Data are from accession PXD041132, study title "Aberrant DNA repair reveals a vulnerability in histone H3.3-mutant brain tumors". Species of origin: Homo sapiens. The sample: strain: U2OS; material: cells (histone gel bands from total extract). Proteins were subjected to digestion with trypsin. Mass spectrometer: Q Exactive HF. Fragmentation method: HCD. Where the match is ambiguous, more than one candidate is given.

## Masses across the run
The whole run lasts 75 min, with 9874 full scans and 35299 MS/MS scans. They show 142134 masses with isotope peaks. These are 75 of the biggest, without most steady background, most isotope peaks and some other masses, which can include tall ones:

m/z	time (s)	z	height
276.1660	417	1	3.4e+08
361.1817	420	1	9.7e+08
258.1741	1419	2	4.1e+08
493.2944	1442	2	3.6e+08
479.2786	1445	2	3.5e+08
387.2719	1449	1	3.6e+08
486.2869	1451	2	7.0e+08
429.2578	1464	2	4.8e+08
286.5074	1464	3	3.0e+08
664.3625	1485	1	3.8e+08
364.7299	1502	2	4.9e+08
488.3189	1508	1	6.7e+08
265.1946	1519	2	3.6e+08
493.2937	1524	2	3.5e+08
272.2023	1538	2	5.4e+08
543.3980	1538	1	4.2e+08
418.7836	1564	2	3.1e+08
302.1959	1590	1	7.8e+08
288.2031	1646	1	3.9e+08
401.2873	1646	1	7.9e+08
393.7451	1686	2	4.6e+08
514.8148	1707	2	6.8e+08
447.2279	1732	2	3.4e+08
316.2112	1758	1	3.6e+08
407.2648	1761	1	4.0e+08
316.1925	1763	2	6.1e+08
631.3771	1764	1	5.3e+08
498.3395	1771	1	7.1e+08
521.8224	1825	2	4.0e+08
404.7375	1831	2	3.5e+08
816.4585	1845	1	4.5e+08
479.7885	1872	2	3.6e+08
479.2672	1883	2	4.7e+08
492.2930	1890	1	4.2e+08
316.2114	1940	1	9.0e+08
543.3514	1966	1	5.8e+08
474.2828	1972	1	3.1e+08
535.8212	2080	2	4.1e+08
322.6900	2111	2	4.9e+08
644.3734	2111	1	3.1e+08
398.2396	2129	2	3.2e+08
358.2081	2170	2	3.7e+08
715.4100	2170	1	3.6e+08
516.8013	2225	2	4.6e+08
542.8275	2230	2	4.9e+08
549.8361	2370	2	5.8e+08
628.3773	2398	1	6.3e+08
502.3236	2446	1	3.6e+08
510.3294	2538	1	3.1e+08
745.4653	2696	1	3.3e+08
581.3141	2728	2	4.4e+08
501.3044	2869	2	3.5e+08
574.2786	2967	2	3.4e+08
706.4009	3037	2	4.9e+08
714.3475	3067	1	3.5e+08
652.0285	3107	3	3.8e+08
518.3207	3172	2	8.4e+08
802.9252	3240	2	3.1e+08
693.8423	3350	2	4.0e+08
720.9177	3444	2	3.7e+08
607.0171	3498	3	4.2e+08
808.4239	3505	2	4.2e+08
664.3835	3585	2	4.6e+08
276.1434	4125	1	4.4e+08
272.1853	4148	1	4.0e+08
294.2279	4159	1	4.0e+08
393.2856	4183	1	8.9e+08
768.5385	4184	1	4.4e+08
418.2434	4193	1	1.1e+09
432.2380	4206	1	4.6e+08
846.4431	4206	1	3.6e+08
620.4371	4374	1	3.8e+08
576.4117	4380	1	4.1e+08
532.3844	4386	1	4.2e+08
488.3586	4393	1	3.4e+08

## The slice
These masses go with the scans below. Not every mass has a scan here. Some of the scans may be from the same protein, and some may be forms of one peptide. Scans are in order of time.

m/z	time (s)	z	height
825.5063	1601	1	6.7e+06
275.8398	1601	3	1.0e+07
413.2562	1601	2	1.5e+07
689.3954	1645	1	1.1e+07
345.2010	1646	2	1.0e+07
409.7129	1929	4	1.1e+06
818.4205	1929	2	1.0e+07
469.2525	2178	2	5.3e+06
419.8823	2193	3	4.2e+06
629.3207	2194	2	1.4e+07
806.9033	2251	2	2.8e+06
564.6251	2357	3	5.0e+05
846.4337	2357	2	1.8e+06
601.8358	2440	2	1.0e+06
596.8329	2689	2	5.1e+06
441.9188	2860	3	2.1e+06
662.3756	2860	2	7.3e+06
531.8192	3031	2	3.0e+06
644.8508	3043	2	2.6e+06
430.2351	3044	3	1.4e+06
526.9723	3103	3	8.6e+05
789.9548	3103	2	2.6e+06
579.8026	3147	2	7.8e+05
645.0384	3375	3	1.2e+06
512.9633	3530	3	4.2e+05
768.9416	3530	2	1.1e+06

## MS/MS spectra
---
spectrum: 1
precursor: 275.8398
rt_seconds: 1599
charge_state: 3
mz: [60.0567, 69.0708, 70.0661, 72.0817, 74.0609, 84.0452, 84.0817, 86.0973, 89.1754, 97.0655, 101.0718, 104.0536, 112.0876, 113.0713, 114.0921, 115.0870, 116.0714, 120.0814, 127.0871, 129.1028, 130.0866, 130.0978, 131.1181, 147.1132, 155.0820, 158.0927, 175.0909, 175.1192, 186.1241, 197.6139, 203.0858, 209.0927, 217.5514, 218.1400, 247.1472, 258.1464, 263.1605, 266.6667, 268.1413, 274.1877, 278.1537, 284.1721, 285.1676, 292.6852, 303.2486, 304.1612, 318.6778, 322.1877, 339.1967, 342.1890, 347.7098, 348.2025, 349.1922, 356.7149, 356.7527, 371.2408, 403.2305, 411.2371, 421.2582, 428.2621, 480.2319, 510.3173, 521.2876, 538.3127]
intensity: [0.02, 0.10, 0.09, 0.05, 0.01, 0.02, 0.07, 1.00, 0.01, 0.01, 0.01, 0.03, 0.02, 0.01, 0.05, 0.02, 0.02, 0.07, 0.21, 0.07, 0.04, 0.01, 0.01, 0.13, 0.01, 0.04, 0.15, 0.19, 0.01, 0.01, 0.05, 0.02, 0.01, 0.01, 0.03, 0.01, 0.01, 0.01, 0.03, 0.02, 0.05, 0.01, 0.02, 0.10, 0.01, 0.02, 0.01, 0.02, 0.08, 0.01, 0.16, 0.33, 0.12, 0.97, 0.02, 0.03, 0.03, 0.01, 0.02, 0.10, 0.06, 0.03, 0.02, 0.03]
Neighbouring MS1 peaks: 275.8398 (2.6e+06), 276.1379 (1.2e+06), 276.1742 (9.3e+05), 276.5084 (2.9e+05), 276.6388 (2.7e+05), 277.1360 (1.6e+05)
First choice: IQRGPVR
Confidence: strong
Close rivals: LQRGPVR (very weak)
Protein: Small ribosomal subunit protein eS17 (RPS17, P08708) (or a close relative)
Interpreted peaks, assuming the first:
- y1, 175.1192
- y2, 274.1877
- y3, 371.2408
- y3++, 186.1241
- y4, 428.2621
- y5++, 292.6852
- y6++, 356.7149
- y1-NH3, 158.0927
- y4-NH3, 411.2371
- y5-NH3++, 284.1721
- y6-NH3++, 348.2025
- internal GP-CO, 127.0871
- internal GP, 155.0820
- internal QR, 285.1676
- internal QRG, 342.1890
- imm. P, 70.0661
- imm. V, 72.0817
- imm. Q-NH3, 84.0452
- imm. L/I, 86.0973
- imm. Q, 101.0718
- imm. R-NH3, 112.0876

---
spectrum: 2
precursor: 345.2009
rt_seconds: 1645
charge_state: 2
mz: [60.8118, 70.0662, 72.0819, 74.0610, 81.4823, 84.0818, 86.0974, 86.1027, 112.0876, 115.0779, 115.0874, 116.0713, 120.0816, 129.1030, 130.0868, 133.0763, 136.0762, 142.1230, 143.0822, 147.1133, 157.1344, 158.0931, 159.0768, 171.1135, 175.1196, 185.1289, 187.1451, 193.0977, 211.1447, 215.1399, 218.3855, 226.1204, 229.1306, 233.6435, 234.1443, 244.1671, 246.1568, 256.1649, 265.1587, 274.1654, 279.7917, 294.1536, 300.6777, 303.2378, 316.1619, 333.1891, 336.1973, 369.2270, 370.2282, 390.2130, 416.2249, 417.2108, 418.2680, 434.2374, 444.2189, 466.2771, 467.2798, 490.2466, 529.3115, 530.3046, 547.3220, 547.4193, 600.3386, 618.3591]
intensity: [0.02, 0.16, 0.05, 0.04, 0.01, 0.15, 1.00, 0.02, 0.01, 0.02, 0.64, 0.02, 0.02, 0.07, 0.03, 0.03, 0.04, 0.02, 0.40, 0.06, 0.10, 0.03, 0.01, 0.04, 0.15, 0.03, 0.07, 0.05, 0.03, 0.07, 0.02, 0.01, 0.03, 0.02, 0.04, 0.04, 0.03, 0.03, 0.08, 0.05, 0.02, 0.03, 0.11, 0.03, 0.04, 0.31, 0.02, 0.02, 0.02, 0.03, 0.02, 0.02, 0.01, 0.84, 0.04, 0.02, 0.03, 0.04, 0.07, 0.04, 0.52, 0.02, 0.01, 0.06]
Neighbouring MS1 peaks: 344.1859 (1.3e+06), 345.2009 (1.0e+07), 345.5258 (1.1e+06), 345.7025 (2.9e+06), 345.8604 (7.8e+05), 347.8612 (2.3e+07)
First choice: AALTSAR
Confidence: very strong
Protein: 26S proteasome non-ATPase regulatory subunit 11 (PSMD11, O00231)
Interpreted peaks:
- y1, 175.1196
- y2, 246.1568
- y3, 333.1891
- y4, 434.2374
- y5, 547.3220
- y5++, 274.1654
- y6, 618.3591
- b2, 143.0822
- b3, 256.1649
- y1-NH3, 158.0931
- y2-NH3, 229.1306
- y3-NH3, 316.1619
- y4-H2O, 416.2249
- y4-NH3, 417.2108
- y5-H2O, 529.3115
- y5-H2O++, 265.1587
- y6-H2O++, 300.6777
- a2, 115.0874
- parent-H2O++, 336.1973
- internal AL-CO, 157.1344
- internal SA, 159.0768
- internal AL, 185.1289
- internal LT-CO, 187.1451
- internal LT, 215.1399
- imm. T, 74.0610
- imm. L/I, 86.0974
- imm. R-NH3, 112.0876

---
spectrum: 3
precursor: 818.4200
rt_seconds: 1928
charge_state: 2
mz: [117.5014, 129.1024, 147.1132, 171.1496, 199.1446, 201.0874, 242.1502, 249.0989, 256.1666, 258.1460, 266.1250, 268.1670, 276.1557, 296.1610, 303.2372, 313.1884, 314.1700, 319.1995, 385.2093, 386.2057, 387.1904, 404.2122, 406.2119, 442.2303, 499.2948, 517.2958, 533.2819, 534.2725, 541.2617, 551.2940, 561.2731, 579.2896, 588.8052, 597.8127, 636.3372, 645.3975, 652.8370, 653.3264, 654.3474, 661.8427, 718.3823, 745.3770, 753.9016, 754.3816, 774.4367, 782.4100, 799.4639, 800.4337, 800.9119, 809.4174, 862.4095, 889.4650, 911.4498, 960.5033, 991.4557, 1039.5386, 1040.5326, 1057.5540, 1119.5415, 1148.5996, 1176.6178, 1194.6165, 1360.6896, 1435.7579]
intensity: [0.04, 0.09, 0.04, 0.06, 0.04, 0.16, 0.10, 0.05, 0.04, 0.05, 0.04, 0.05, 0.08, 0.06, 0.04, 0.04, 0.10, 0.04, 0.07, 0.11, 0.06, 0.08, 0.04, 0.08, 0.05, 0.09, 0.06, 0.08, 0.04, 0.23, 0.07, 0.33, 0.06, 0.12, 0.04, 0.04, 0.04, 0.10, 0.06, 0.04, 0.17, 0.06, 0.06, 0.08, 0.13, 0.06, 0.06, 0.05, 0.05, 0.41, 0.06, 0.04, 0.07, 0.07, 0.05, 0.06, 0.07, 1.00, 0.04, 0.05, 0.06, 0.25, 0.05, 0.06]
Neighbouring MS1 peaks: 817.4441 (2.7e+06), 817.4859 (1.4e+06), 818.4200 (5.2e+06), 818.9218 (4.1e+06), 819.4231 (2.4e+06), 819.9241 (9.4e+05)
First choice: EAIQHPADEKLQEK
Confidence: very strong
Protein: CYFIP-related Rac1 interactor B (CYRIB, Q9NUQ9)
Interpreted peaks:
- y1, 147.1132
- y2, 276.1557
- y3, 404.2122
- y4, 517.2958
- y5, 645.3975
- y6, 774.4367
- y7, 889.4650
- y8, 960.5033
- y9, 1057.5540
- y10, 1194.6165
- y10++, 597.8127
- y11++, 661.8427
- y12, 1435.7579
- y12++, 718.3823
- y13++, 753.9016
- b2, 201.0874
- b3, 314.1700
- b4, 442.2303
- b5, 579.2896
- b8, 862.4095
- b9, 991.4557
- b10, 1119.5415
- b12, 1360.6896
- b13++, 745.3770
- y1-H2O, 129.1024
- y2-H2O, 258.1460
- y3-H2O, 386.2057
- y3-NH3, 387.1904
- y9-H2O, 1039.5386
- y9-NH3, 1040.5326
- y10-H2O++, 588.8052
- y11-H2O++, 652.8370
- y11-NH3++, 653.3264
- b3-H2O, 296.1610
- a5, 551.2940
- parent-H2O++, 809.4174
- internal IQ, 242.1502
- internal QH, 266.1250
- internal AIQ, 313.1884
- internal PADEK, 541.2617
- internal PADEKL, 654.3474

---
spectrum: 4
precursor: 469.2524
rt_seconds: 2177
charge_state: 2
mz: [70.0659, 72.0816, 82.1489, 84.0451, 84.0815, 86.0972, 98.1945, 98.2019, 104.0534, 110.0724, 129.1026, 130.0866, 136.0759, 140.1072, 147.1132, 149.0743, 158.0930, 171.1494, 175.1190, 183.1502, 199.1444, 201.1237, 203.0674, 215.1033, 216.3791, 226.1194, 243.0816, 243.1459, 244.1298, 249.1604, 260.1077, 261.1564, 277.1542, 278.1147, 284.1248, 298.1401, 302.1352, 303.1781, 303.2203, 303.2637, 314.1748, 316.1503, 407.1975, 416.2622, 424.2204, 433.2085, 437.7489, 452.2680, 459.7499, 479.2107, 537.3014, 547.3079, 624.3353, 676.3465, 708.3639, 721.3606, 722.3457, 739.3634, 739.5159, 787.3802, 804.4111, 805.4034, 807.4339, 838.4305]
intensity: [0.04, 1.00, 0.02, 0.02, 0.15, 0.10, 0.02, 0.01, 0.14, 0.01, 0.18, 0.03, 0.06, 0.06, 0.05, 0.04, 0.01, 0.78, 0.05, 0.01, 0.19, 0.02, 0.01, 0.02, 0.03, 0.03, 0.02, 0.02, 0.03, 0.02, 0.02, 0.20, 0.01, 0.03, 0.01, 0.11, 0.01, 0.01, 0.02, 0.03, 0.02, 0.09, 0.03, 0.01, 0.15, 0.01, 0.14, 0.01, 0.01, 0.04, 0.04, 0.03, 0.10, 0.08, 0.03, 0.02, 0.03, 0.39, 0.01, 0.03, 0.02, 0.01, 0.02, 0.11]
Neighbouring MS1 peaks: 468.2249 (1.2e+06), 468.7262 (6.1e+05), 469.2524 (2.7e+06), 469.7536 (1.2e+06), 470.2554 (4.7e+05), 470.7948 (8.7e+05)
First choice: VVDSLYNK
Confidence: very strong
Protein: 26S proteasome non-ATPase regulatory subunit 11 (PSMD11, O00231)
Interpreted peaks:
- y1, 147.1132
- y2, 261.1564
- y3, 424.2204
- y4, 537.3014
- y5, 624.3353
- y6, 739.3634
- y7, 838.4305
- b2, 199.1444
- b3, 314.1748
- y1-H2O, 129.1026
- y1-NH3, 130.0866
- y2-H2O, 243.1459
- y2-NH3, 244.1298
- y3-NH3, 407.1975
- y6-H2O, 721.3606
- a2, 171.1494
- internal SL, 201.1237
- internal DS, 203.0674
- internal VD, 215.1033
- internal LY-CO, 249.1604
- internal LY, 277.1542
- internal YN, 278.1147
- internal VDS-H2O, 284.1248
- internal DSL-H2O, 298.1401
- internal VDS, 302.1352
- internal DSL, 316.1503
- internal DSLY, 479.2107
- imm. V, 72.0816
- imm. K-NH3, 84.0815
- imm. L/I, 86.0972
- imm. Y, 136.0759

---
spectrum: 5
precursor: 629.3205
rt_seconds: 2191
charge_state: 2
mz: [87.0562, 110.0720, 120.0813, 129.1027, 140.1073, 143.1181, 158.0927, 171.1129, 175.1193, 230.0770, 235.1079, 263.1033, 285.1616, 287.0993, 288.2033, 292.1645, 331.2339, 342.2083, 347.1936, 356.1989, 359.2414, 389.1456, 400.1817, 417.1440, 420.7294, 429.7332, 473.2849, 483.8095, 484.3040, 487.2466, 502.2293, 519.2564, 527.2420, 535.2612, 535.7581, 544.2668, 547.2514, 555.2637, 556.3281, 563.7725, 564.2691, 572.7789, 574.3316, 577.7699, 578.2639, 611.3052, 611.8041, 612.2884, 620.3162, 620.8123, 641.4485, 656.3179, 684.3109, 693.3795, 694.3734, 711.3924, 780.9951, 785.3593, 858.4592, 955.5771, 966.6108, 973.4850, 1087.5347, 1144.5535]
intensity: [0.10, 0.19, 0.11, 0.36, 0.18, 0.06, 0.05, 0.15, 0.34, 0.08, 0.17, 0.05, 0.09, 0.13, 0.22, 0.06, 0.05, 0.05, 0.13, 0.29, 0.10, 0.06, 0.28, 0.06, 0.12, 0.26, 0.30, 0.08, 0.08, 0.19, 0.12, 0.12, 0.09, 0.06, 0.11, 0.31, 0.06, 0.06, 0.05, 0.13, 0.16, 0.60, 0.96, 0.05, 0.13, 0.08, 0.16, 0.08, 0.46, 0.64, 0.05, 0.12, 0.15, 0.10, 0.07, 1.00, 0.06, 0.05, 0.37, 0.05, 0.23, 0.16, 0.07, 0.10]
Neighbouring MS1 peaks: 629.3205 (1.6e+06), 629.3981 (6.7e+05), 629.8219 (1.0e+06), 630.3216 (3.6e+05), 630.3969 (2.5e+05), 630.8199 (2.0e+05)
First choice: LGNDFHTNK(prop)R
Confidence: strong
Protein: Small ribosomal subunit protein eS17 (RPS17, P08708)
Interpreted peaks:
- y1, 175.1193
- y2, 359.2414
- y3, 473.2849
- y4, 574.3316
- y5, 711.3924
- y5++, 356.1989
- y6, 858.4592
- y6++, 429.7332
- y7, 973.4850
- y7++, 487.2466
- y8, 1087.5347
- y8++, 544.2668
- y9, 1144.5535
- y9++, 572.7789
- b2, 171.1129
- b4, 400.1817
- b5, 547.2514
- b6, 684.3109
- b7, 785.3593
- y1-NH3, 158.0927
- y5-H2O, 693.3795
- y5-H2O++, 347.1936
- y6-H2O++, 420.7294
- y8-H2O++, 535.2612
- y8-NH3++, 535.7581
- y9-H2O++, 563.7725
- y9-NH3++, 564.2691
- a2, 143.1181
- a5, 519.2564
- a6, 656.3179
- parent-H2O++, 620.3162
- parent-NH3++, 620.8123
- internal ND, 230.0770
- internal DF-CO, 235.1079
- internal DF, 263.1033
- internal GND, 287.0993
- imm. N, 87.0562
- imm. H, 110.0720
- imm. F, 120.0813

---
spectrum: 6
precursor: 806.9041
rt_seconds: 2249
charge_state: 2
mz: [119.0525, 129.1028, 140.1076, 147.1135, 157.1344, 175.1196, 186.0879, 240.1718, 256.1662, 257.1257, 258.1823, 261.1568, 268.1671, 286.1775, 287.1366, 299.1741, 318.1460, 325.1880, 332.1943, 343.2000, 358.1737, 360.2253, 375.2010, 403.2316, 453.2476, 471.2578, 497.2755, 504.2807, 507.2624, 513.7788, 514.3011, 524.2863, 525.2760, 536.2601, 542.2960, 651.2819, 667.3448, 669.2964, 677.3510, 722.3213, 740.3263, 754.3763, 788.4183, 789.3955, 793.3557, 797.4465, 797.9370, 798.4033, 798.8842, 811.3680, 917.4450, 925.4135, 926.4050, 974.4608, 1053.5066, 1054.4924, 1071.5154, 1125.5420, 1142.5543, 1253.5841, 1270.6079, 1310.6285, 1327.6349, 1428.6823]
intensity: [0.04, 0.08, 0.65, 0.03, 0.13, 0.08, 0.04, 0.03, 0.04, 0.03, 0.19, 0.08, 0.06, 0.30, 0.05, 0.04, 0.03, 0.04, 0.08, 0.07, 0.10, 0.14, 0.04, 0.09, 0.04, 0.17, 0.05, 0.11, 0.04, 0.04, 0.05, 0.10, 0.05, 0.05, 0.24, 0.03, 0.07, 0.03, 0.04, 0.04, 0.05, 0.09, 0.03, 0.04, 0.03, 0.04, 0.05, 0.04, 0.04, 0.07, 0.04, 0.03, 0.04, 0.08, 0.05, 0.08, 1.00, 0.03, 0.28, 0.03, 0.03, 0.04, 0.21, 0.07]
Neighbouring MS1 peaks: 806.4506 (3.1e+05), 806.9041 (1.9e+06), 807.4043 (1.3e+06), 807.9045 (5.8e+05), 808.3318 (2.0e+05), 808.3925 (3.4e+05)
First choice: K(prop)TGQAPGYSYTAANK
Confidence: strong
Protein: Cytochrome c (CYCS, P99999)
Interpreted peaks:
- y1, 147.1135
- y2, 261.1568
- y3, 332.1943
- y4, 403.2316
- y5, 504.2807
- y6, 667.3448
- y7, 754.3763
- y8, 917.4450
- y9, 974.4608
- y10, 1071.5154
- y10++, 536.2601
- y11, 1142.5543
- y12, 1270.6079
- y13, 1327.6349
- y14, 1428.6823
- b2, 286.1775
- b3, 343.2000
- b4, 471.2578
- b5, 542.2960
- y1-H2O, 129.1028
- y10-H2O, 1053.5066
- y10-NH3, 1054.4924
- y12-NH3, 1253.5841
- b2-H2O, 268.1671
- b3-H2O, 325.1880
- b4-H2O, 453.2476
- b5-H2O, 524.2863
- a1, 157.1344
- a2, 258.1823
- a5, 514.3011
- internal GQ, 186.0879
- internal GQA, 257.1257
- internal TGQ, 287.1366
- internal PGY, 318.1460
- internal TGQA, 358.1737

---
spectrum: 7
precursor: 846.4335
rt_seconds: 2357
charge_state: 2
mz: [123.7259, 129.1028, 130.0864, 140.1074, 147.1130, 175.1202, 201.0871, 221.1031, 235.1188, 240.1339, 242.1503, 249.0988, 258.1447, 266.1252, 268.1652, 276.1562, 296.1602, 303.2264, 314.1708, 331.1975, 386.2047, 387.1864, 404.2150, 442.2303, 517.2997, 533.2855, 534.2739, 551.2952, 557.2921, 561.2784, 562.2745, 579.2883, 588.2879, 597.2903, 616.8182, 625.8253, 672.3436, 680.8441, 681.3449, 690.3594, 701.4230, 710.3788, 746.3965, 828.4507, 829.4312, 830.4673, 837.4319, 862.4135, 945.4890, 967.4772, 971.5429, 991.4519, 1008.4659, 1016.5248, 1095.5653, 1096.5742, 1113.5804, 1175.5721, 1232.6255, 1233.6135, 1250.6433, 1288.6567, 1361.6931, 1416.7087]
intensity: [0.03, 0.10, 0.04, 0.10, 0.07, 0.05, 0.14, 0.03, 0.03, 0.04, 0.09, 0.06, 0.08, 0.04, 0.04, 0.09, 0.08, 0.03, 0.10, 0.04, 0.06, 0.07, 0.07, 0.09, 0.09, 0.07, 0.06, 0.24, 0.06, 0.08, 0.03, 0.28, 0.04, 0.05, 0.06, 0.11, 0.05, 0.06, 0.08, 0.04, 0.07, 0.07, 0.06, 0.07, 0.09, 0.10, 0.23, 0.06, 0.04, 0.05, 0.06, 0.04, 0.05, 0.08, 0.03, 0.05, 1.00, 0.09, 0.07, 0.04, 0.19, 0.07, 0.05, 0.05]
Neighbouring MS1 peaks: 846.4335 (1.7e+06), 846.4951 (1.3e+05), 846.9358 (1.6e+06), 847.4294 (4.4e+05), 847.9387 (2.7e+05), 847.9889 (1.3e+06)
Against scan 3, this peptide measures about 56.03 Da heavier. Shared peaks include scan 3's b4, b5, b8, b9, y1, y2, y3 and y4. Moved by the same mass: that scan's b10 to 1175.5721, b12 to 1416.7087, y5 to 701.4230, y6 to 830.4673, y7 to 945.4890.
First choice: EAIQHPADEK(prop)LQEK
Confidence: strong
Protein: CYFIP-related Rac1 interactor B (CYRIB, Q9NUQ9)
Interpreted peaks:
- y1, 147.1130
- y2, 276.1562
- y3, 404.2150
- y4, 517.2997
- y5, 701.4230
- y6, 830.4673
- y7, 945.4890
- y8, 1016.5248
- y9, 1113.5804
- y9++, 557.2921
- y10, 1250.6433
- y10++, 625.8253
- y12++, 746.3965
- b2, 201.0871
- b3, 314.1708
- b4, 442.2303
- b5, 579.2883
- b8, 862.4135
- b9, 991.4519
- b10, 1175.5721
- b10++, 588.2879
- b11, 1288.6567
- b12, 1416.7087
- y1-H2O, 129.1028
- y1-NH3, 130.0864
- y2-H2O, 258.1447
- y3-H2O, 386.2047
- y3-NH3, 387.1864
- y9-H2O, 1095.5653
- y10-H2O, 1232.6255
- y10-NH3, 1233.6135
- y10-H2O++, 616.8182
- y11-H2O++, 680.8441
- y11-NH3++, 681.3449
- b3-H2O, 296.1602
- b5-H2O, 561.2784
- a5, 551.2952
- parent-H2O++, 837.4319
- internal HP, 235.1188
- internal IQ, 242.1503
- internal QH, 266.1252
- internal PADEK(prop), 597.2903
- internal PADEK(prop)L, 710.3788
- y9-H2O 13C, 1096.5742

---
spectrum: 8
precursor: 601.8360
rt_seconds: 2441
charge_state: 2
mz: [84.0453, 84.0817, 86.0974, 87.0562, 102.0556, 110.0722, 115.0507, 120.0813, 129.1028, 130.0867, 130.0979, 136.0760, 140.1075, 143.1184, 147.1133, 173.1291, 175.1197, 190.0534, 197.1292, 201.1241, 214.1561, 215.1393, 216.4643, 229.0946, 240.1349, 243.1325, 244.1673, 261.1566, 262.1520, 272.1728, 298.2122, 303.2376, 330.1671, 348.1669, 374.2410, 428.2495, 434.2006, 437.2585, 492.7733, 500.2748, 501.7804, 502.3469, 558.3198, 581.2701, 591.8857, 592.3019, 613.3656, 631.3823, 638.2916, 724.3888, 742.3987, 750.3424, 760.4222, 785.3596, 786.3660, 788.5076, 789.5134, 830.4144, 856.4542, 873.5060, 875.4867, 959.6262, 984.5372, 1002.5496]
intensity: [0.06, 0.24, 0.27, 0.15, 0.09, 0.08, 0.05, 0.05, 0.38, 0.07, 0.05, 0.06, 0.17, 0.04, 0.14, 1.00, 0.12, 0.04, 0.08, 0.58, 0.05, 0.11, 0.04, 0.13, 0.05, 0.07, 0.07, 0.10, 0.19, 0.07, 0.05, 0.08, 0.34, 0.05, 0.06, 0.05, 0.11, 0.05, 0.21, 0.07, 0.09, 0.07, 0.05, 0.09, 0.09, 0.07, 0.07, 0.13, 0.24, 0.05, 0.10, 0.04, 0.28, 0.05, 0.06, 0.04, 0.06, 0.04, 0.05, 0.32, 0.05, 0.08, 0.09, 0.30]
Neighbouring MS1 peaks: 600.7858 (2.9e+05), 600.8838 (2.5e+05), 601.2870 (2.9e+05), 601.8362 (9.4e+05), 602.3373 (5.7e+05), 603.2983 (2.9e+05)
First choice: SLEIEEKINK
Confidence: very strong
Protein: Serine/threonine-protein phosphatase 2A 55 kDa regulatory subunit B alpha isoform (PPP2R2A, P63151) (or a close relative)
Interpreted peaks:
- y1, 147.1133
- y2, 261.1566
- y3, 374.2410
- y5, 631.3823
- y6, 760.4222
- y7, 873.5060
- y7++, 437.2585
- y8, 1002.5496
- y8++, 501.7804
- y9++, 558.3198
- b2, 201.1241
- b3, 330.1671
- y1-H2O, 129.1028
- y1-NH3, 130.0867
- y5-H2O, 613.3656
- y7-H2O++, 428.2495
- y8-H2O, 984.5372
- y8-H2O++, 492.7733
- a2, 173.1291
- internal LE-CO, 215.1393
- internal LE, 243.1325
- internal IEEK, 500.2748
- imm. E-H2O, 84.0453
- imm. K-NH3, 84.0817
- imm. L/I, 86.0974
- imm. N, 87.0562
- imm. E, 102.0556

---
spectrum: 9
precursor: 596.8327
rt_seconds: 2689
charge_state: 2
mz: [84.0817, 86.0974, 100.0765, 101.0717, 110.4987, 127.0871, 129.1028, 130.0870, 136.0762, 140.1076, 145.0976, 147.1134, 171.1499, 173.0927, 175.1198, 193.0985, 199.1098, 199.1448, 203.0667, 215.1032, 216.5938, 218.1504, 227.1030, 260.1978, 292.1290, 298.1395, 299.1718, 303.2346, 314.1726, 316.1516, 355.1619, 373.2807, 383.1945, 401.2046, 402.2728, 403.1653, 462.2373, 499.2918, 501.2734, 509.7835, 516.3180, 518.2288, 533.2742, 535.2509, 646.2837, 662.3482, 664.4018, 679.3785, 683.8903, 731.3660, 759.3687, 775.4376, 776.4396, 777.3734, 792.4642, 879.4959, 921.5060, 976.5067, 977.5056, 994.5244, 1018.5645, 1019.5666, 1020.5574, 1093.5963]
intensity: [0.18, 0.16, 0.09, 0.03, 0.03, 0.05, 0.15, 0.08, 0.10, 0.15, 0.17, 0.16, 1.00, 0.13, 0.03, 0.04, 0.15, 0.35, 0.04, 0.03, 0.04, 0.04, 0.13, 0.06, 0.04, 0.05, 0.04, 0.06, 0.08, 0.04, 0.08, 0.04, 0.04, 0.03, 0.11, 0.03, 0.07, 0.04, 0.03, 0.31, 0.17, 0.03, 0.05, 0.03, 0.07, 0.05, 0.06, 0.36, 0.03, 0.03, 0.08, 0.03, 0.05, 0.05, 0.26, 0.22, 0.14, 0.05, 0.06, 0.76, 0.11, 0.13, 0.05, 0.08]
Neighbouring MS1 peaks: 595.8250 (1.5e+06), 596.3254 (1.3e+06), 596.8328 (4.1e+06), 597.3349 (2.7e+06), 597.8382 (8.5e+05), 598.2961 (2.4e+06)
Against scan 4, this peptide measures about 255.16 Da heavier. The peaks in common include scan 4's b2, b3 and y1. Shifted by that mass: scan 4's y2 to 516.3180 (y4 here), y3 to 679.3785 (y5 here), y4 to 792.4642 (y6 here), y5 to 879.4959 (y7 here), y6 to 994.5244 (y8 here).
First choice: VVDSLYNK(prop)AK
Confidence: strong
Protein: 26S proteasome non-ATPase regulatory subunit 11 (PSMD11, O00231)
Interpreted peaks:
- y1, 147.1134
- y2, 218.1504
- y3, 402.2728
- y4, 516.3180
- y5, 679.3785
- y6, 792.4642
- y7, 879.4959
- y8, 994.5244
- y9, 1093.5963
- b2, 199.1448
- b3, 314.1726
- b4, 401.2046
- y1-H2O, 129.1028
- y1-NH3, 130.0870
- y4-NH3, 499.2918
- y5-NH3, 662.3482
- y6-NH3, 775.4376
- y8-H2O, 976.5067
- y8-NH3, 977.5056
- b4-H2O, 383.1945
- a2, 171.1499
- internal DS, 203.0667
- internal VD, 215.1032
- internal DSL-H2O, 298.1395
- internal NK(prop), 299.1718
- internal DSL, 316.1516
- internal YNK(prop), 462.2373
- internal YNK(prop)A, 533.2742
- imm. K-NH3, 84.0817
- imm. L/I, 86.0974
- imm. Y, 136.0762

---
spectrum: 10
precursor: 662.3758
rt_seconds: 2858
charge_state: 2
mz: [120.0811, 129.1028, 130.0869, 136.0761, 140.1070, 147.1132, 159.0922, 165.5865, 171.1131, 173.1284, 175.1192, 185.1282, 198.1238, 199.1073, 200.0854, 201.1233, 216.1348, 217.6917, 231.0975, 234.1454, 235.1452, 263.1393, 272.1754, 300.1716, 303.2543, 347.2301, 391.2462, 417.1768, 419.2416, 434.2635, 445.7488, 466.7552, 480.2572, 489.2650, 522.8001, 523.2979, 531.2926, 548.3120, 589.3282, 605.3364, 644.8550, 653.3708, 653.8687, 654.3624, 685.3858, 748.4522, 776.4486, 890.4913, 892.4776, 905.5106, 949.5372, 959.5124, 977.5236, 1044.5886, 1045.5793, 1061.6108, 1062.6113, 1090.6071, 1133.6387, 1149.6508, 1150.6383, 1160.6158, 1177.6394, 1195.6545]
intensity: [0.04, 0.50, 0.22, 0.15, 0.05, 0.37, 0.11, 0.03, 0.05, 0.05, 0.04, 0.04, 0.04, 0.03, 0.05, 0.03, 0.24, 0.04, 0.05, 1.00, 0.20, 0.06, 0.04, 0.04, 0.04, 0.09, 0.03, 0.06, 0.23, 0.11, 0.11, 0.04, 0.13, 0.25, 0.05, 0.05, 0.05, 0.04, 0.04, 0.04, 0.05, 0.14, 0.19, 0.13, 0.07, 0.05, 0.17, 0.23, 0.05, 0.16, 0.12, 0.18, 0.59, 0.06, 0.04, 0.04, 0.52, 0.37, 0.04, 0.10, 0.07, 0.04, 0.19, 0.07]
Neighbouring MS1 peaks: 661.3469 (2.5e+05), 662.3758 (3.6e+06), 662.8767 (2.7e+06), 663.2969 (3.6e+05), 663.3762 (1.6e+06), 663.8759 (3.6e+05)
First choice: YVRPFLNSISK
Confidence: very strong
Protein: 26S proteasome non-ATPase regulatory subunit 11 (PSMD11, O00231)
Interpreted peaks:
- y1, 147.1132
- y2, 234.1454
- y3, 347.2301
- y4, 434.2635
- y8, 905.5106
- y9, 1061.6108
- b2, 263.1393
- b3, 419.2416
- b6, 776.4486
- b7, 890.4913
- b7++, 445.7488
- b8, 977.5236
- b8++, 489.2650
- b9, 1090.6071
- b10, 1177.6394
- b10++, 589.3282
- y1-H2O, 129.1028
- y1-NH3, 130.0869
- y2-H2O, 216.1348
- y9-NH3, 1044.5886
- y9-NH3++, 522.8001
- b8-H2O, 959.5124
- b8-H2O++, 480.2572
- b10-NH3, 1160.6158
- a2, 235.1452
- a3, 391.2462
- a6, 748.4522
- a9, 1062.6113
- a10, 1149.6508
- parent-H2O++, 653.3708
- parent-NH3++, 653.8687
- internal SI-CO, 173.1284
- internal SI, 201.1233
- imm. F, 120.0811
- imm. Y, 136.0761
- y9-NH3++ 13C, 523.2979

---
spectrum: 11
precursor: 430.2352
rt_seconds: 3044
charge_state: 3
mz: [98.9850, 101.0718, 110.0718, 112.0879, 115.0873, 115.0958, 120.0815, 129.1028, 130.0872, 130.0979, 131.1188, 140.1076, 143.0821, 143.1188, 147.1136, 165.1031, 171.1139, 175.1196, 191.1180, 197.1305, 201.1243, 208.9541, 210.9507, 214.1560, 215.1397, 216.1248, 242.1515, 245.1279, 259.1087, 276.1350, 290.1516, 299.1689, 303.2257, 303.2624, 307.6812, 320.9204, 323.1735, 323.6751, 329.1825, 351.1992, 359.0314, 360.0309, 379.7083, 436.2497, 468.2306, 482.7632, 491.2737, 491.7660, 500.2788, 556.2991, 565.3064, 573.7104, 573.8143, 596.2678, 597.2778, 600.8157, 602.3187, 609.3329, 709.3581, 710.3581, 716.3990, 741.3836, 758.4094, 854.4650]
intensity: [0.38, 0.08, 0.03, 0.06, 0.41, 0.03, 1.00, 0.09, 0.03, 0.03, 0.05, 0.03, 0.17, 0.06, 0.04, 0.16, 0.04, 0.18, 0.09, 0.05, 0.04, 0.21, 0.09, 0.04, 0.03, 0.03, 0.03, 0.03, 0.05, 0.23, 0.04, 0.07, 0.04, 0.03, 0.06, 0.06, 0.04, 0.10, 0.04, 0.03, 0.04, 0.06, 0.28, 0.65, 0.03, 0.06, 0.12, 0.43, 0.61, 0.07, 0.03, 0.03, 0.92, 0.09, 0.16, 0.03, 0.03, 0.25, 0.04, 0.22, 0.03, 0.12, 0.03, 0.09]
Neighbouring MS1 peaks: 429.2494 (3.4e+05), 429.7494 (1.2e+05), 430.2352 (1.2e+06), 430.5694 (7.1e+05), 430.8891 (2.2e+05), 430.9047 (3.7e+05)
First choice: AAFQLGSPWRR
Confidence: very strong
Protein: Aldehyde dehydrogenase, mitochondrial (ALDH2, P05091)
Interpreted peaks:
- y1, 175.1196
- y4++, 307.6812
- y5++, 351.1992
- y6, 758.4094
- y6++, 379.7083
- y7++, 436.2497
- y8++, 500.2788
- y9++, 573.8143
- y10++, 609.3329
- b2, 143.0821
- b3, 290.1516
- y4-NH3++, 299.1689
- y6-NH3, 741.3836
- y7-NH3, 854.4650
- y8-H2O++, 491.2737
- y8-NH3++, 491.7660
- y9-NH3++, 565.3064
- y10-NH3++, 600.8157
- a2, 115.0873
- internal LG-CO, 143.1188
- internal LG, 171.1139
- internal QL-CO, 214.1560
- internal QL, 242.1515
- internal FQ, 276.1350
- imm. Q, 101.0718
- imm. R-NH3, 112.0879
- imm. F, 120.0815

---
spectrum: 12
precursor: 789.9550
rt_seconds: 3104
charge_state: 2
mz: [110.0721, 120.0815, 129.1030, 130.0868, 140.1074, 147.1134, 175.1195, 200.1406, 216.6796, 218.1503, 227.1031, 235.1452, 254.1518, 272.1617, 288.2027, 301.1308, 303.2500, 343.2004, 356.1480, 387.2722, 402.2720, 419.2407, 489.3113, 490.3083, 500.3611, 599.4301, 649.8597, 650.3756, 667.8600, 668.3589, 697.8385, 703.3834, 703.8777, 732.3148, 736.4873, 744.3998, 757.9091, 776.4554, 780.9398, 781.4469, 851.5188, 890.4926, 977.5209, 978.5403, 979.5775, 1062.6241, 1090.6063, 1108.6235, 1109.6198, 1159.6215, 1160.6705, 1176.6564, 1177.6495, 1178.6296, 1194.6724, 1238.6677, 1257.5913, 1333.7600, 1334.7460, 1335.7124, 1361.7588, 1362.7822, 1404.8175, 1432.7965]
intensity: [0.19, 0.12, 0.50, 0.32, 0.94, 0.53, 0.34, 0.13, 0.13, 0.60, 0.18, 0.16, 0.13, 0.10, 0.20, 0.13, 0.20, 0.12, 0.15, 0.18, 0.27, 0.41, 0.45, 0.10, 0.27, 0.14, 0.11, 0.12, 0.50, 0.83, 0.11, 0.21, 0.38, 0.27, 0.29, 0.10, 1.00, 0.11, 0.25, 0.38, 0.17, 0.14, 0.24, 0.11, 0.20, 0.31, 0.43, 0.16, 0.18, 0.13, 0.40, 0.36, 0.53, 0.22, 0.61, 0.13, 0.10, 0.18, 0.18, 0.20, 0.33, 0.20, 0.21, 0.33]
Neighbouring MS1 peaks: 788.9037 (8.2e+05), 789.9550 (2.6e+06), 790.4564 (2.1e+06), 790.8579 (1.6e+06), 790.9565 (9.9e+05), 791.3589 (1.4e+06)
Compared with scan 10, this peptide measures about 255.16 Da heavier. Shared peaks include that scan's b3, b6, b7, b8, b9, b10 and y1. Shifted by that mass: scan 10's y8 to 1160.6705 (y10 here).
First choice: YVRPFLNSISK(prop)AK
Confidence: strong
Protein: 26S proteasome non-ATPase regulatory subunit 11 (PSMD11, O00231)
Interpreted peaks:
- y1, 147.1134
- y2, 218.1503
- y3, 402.2720
- y10, 1160.6705
- b3, 419.2407
- b6, 776.4554
- b7, 890.4926
- b8, 977.5209
- b9, 1090.6063
- b10, 1177.6495
- b11, 1361.7588
- b12, 1432.7965
- y1-H2O, 129.1030
- y1-NH3, 130.0868
- y2-H2O, 200.1406
- y11-NH3++, 650.3756
- b10-H2O, 1159.6215
- a2, 235.1452
- a11, 1333.7600
- parent-NH3++, 781.4469
- internal SK(prop)A, 343.2004
- imm. F, 120.0815

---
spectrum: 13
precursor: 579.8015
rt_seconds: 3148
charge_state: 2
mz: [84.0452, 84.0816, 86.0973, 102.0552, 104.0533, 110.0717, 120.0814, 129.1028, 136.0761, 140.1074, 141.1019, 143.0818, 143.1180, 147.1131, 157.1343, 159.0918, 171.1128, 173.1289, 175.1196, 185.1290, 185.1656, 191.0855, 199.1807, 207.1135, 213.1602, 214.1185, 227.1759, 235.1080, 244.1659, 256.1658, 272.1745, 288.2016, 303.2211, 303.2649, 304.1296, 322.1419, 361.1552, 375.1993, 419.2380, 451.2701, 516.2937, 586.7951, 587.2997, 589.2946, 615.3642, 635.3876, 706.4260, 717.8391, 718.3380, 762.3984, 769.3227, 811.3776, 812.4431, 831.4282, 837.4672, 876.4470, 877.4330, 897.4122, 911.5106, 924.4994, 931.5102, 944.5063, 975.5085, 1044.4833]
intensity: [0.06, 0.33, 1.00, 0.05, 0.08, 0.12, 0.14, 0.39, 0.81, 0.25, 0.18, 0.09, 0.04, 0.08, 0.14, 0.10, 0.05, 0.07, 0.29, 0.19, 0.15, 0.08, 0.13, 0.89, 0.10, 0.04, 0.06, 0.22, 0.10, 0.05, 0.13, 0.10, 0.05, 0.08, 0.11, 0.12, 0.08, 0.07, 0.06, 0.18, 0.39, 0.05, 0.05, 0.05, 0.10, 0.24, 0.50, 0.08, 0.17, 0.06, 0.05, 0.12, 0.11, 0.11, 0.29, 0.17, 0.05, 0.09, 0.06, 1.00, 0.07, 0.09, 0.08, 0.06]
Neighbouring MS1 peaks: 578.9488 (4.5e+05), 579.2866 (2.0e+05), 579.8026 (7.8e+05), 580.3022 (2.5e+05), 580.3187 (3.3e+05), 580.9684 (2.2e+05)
First choice: AYSMAK(prop)YLR
Confidence: strong
Protein: Profilin-2 (PFN2, P35080)
Interpreted peaks:
- y1, 175.1196
- y2, 288.2016
- y3, 451.2701
- y4, 635.3876
- y5, 706.4260
- y6, 837.4672
- y6++, 419.2380
- y7, 924.4994
- b2, 235.1080
- b3, 322.1419
- b3-H2O, 304.1296
- a2, 207.1135
- internal AK(prop), 256.1658
- imm. L/I, 86.0973
- imm. M, 104.0533
- imm. Y, 136.0761

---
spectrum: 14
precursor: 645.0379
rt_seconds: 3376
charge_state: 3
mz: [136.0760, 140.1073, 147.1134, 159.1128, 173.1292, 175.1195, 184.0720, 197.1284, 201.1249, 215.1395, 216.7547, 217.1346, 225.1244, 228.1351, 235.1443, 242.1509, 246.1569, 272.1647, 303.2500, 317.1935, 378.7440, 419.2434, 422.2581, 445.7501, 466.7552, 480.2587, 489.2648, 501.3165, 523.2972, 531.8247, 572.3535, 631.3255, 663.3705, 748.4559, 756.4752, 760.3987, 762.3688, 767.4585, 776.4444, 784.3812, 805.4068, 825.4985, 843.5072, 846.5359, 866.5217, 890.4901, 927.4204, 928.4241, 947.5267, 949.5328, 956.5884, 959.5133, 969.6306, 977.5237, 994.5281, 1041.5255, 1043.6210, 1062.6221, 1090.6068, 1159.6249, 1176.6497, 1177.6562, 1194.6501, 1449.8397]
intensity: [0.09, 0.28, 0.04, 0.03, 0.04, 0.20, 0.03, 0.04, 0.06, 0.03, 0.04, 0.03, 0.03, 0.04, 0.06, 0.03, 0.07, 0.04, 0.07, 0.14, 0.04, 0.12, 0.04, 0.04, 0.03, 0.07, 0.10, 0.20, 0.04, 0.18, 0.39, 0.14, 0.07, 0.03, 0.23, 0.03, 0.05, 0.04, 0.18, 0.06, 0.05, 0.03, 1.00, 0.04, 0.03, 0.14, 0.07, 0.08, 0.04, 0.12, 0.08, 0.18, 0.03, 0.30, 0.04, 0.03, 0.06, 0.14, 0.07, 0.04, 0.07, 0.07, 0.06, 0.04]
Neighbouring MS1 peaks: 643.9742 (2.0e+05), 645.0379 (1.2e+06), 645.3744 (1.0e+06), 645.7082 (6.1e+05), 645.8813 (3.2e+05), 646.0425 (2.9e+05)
Compared with scan 12, this peptide measures about 354.20 Da heavier. Recurring here: that scan's b3, b6, b7, b8 and b9. Moved by the same mass: scan 12's y1 to 501.3165 (y4 here), y2 to 572.3535 (y5 here), y3 to 756.4752 (y6 here).
First choice: YVRPFLNSISK(prop)AK(prop)AAR
Confidence: strong
Protein: 26S proteasome non-ATPase regulatory subunit 11 (PSMD11, O00231)
Interpreted peaks:
- y1, 175.1195
- y2, 246.1569
- y3, 317.1935
- y4, 501.3165
- y5, 572.3535
- y6, 756.4752
- y6++, 378.7440
- y7, 843.5072
- y7++, 422.2581
- y8, 956.5884
- y9, 1043.6210
- b3, 419.2434
- b5, 663.3705
- b6, 776.4444
- b7, 890.4901
- b7++, 445.7501
- b8, 977.5237
- b8++, 489.2648
- b9, 1090.6068
- y7-H2O, 825.4985
- b8-H2O, 959.5133
- b8-H2O++, 480.2587
- b10-H2O, 1159.6249
- a2, 235.1443
- a6, 748.4559
- a8, 949.5328
- internal SI-CO, 173.1292
- internal SI, 201.1249
- internal LN, 228.1351
- imm. Y, 136.0760

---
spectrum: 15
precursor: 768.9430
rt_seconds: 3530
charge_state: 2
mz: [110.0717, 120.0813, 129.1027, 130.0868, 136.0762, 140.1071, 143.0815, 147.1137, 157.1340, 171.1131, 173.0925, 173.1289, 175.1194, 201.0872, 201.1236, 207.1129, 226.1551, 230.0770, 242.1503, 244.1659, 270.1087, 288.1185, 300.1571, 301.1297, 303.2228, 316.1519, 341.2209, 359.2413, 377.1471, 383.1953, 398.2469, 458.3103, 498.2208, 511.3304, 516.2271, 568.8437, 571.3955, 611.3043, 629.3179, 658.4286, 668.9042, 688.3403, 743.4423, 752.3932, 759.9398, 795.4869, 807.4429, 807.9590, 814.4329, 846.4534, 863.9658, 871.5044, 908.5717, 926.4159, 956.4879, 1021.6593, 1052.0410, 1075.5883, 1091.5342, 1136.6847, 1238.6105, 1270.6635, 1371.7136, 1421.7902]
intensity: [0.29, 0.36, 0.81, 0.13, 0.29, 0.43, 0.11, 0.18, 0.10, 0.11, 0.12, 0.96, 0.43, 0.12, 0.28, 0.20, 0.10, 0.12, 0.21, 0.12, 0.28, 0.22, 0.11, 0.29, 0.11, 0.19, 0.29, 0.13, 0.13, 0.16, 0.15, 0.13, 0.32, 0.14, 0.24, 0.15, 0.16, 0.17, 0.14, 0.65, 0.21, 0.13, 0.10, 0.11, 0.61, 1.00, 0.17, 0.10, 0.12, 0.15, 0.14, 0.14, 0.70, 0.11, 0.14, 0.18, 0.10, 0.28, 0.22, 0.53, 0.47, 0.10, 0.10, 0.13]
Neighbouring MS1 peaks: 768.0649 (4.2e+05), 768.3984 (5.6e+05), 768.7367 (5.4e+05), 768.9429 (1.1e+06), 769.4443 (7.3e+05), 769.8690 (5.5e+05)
First choice: EASIDILHSIVK(prop)R
Confidence: strong
Protein: 26S proteasome non-ATPase regulatory subunit 11 (PSMD11, O00231)
Interpreted peaks:
- y1, 175.1194
- y2, 359.2413
- y3, 458.3103
- y4, 571.3955
- y5, 658.4286
- y6, 795.4869
- y6++, 398.2469
- y7, 908.5717
- y8, 1021.6593
- y8++, 511.3304
- y9, 1136.6847
- y9++, 568.8437
- y11++, 668.9042
- b2, 201.0872
- b3, 288.1185
- b5, 516.2271
- b6, 629.3179
- b3-H2O, 270.1087
- b4-H2O, 383.1953
- b5-H2O, 498.2208
- b6-H2O, 611.3043
- a2, 173.0925
- parent-H2O++, 759.9398
- internal SI-CO, 173.1289
- internal SI, 201.1236
- internal SID, 316.1519
- imm. H, 110.0717

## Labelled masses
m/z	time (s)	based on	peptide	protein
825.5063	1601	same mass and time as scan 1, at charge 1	IQRGPVR	RPS17 (or a close relative)
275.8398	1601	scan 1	IQRGPVR	RPS17 (or a close relative)
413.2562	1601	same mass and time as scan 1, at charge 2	IQRGPVR	RPS17 (or a close relative)
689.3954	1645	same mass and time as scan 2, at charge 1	AALTSAR	PSMD11
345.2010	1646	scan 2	AALTSAR	PSMD11
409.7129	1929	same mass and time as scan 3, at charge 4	EAIQHPADEKLQEK	CYRIB
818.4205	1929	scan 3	EAIQHPADEKLQEK	CYRIB
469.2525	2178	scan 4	VVDSLYNK	PSMD11
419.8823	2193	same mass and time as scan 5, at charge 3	LGNDFHTNK(prop)R	RPS17
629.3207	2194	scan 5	LGNDFHTNK(prop)R	RPS17
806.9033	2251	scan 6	K(prop)TGQAPGYSYTAANK	CYCS
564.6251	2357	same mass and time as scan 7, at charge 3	EAIQHPADEK(prop)LQEK	CYRIB
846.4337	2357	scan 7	EAIQHPADEK(prop)LQEK	CYRIB
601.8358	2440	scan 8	SLEIEEKINK	PPP2R2A (or a close relative)
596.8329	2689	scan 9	VVDSLYNK(prop)AK	PSMD11
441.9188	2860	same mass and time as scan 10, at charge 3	YVRPFLNSISK	PSMD11
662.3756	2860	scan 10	YVRPFLNSISK	PSMD11
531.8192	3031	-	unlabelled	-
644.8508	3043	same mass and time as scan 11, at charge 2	AAFQLGSPWRR	ALDH2
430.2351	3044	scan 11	AAFQLGSPWRR	ALDH2
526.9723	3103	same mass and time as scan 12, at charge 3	YVRPFLNSISK(prop)AK	PSMD11
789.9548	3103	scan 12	YVRPFLNSISK(prop)AK	PSMD11
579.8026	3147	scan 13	AYSMAK(prop)YLR	PFN2
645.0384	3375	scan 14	YVRPFLNSISK(prop)AK(prop)AAR	PSMD11
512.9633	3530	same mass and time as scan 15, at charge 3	EASIDILHSIVK(prop)R	PSMD11
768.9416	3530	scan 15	EASIDILHSIVK(prop)R	PSMD11

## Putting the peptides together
- Scans 1 and 5: 2 peptides of Small ribosomal subunit protein eS17 (RPS17, P08708). These scans cover residues 24-33 and 61-67 of its 135 residues. 1 of the peptides could also come from a close relative.
- Scans 2, 4, 9, 10, 12, 14 and 15: 7 peptides of 26S proteasome non-ATPase regulatory subunit 11 (PSMD11, O00231). These scans cover residues 21-33, 72-87, 188-194 and 410-419 of its 422 residues.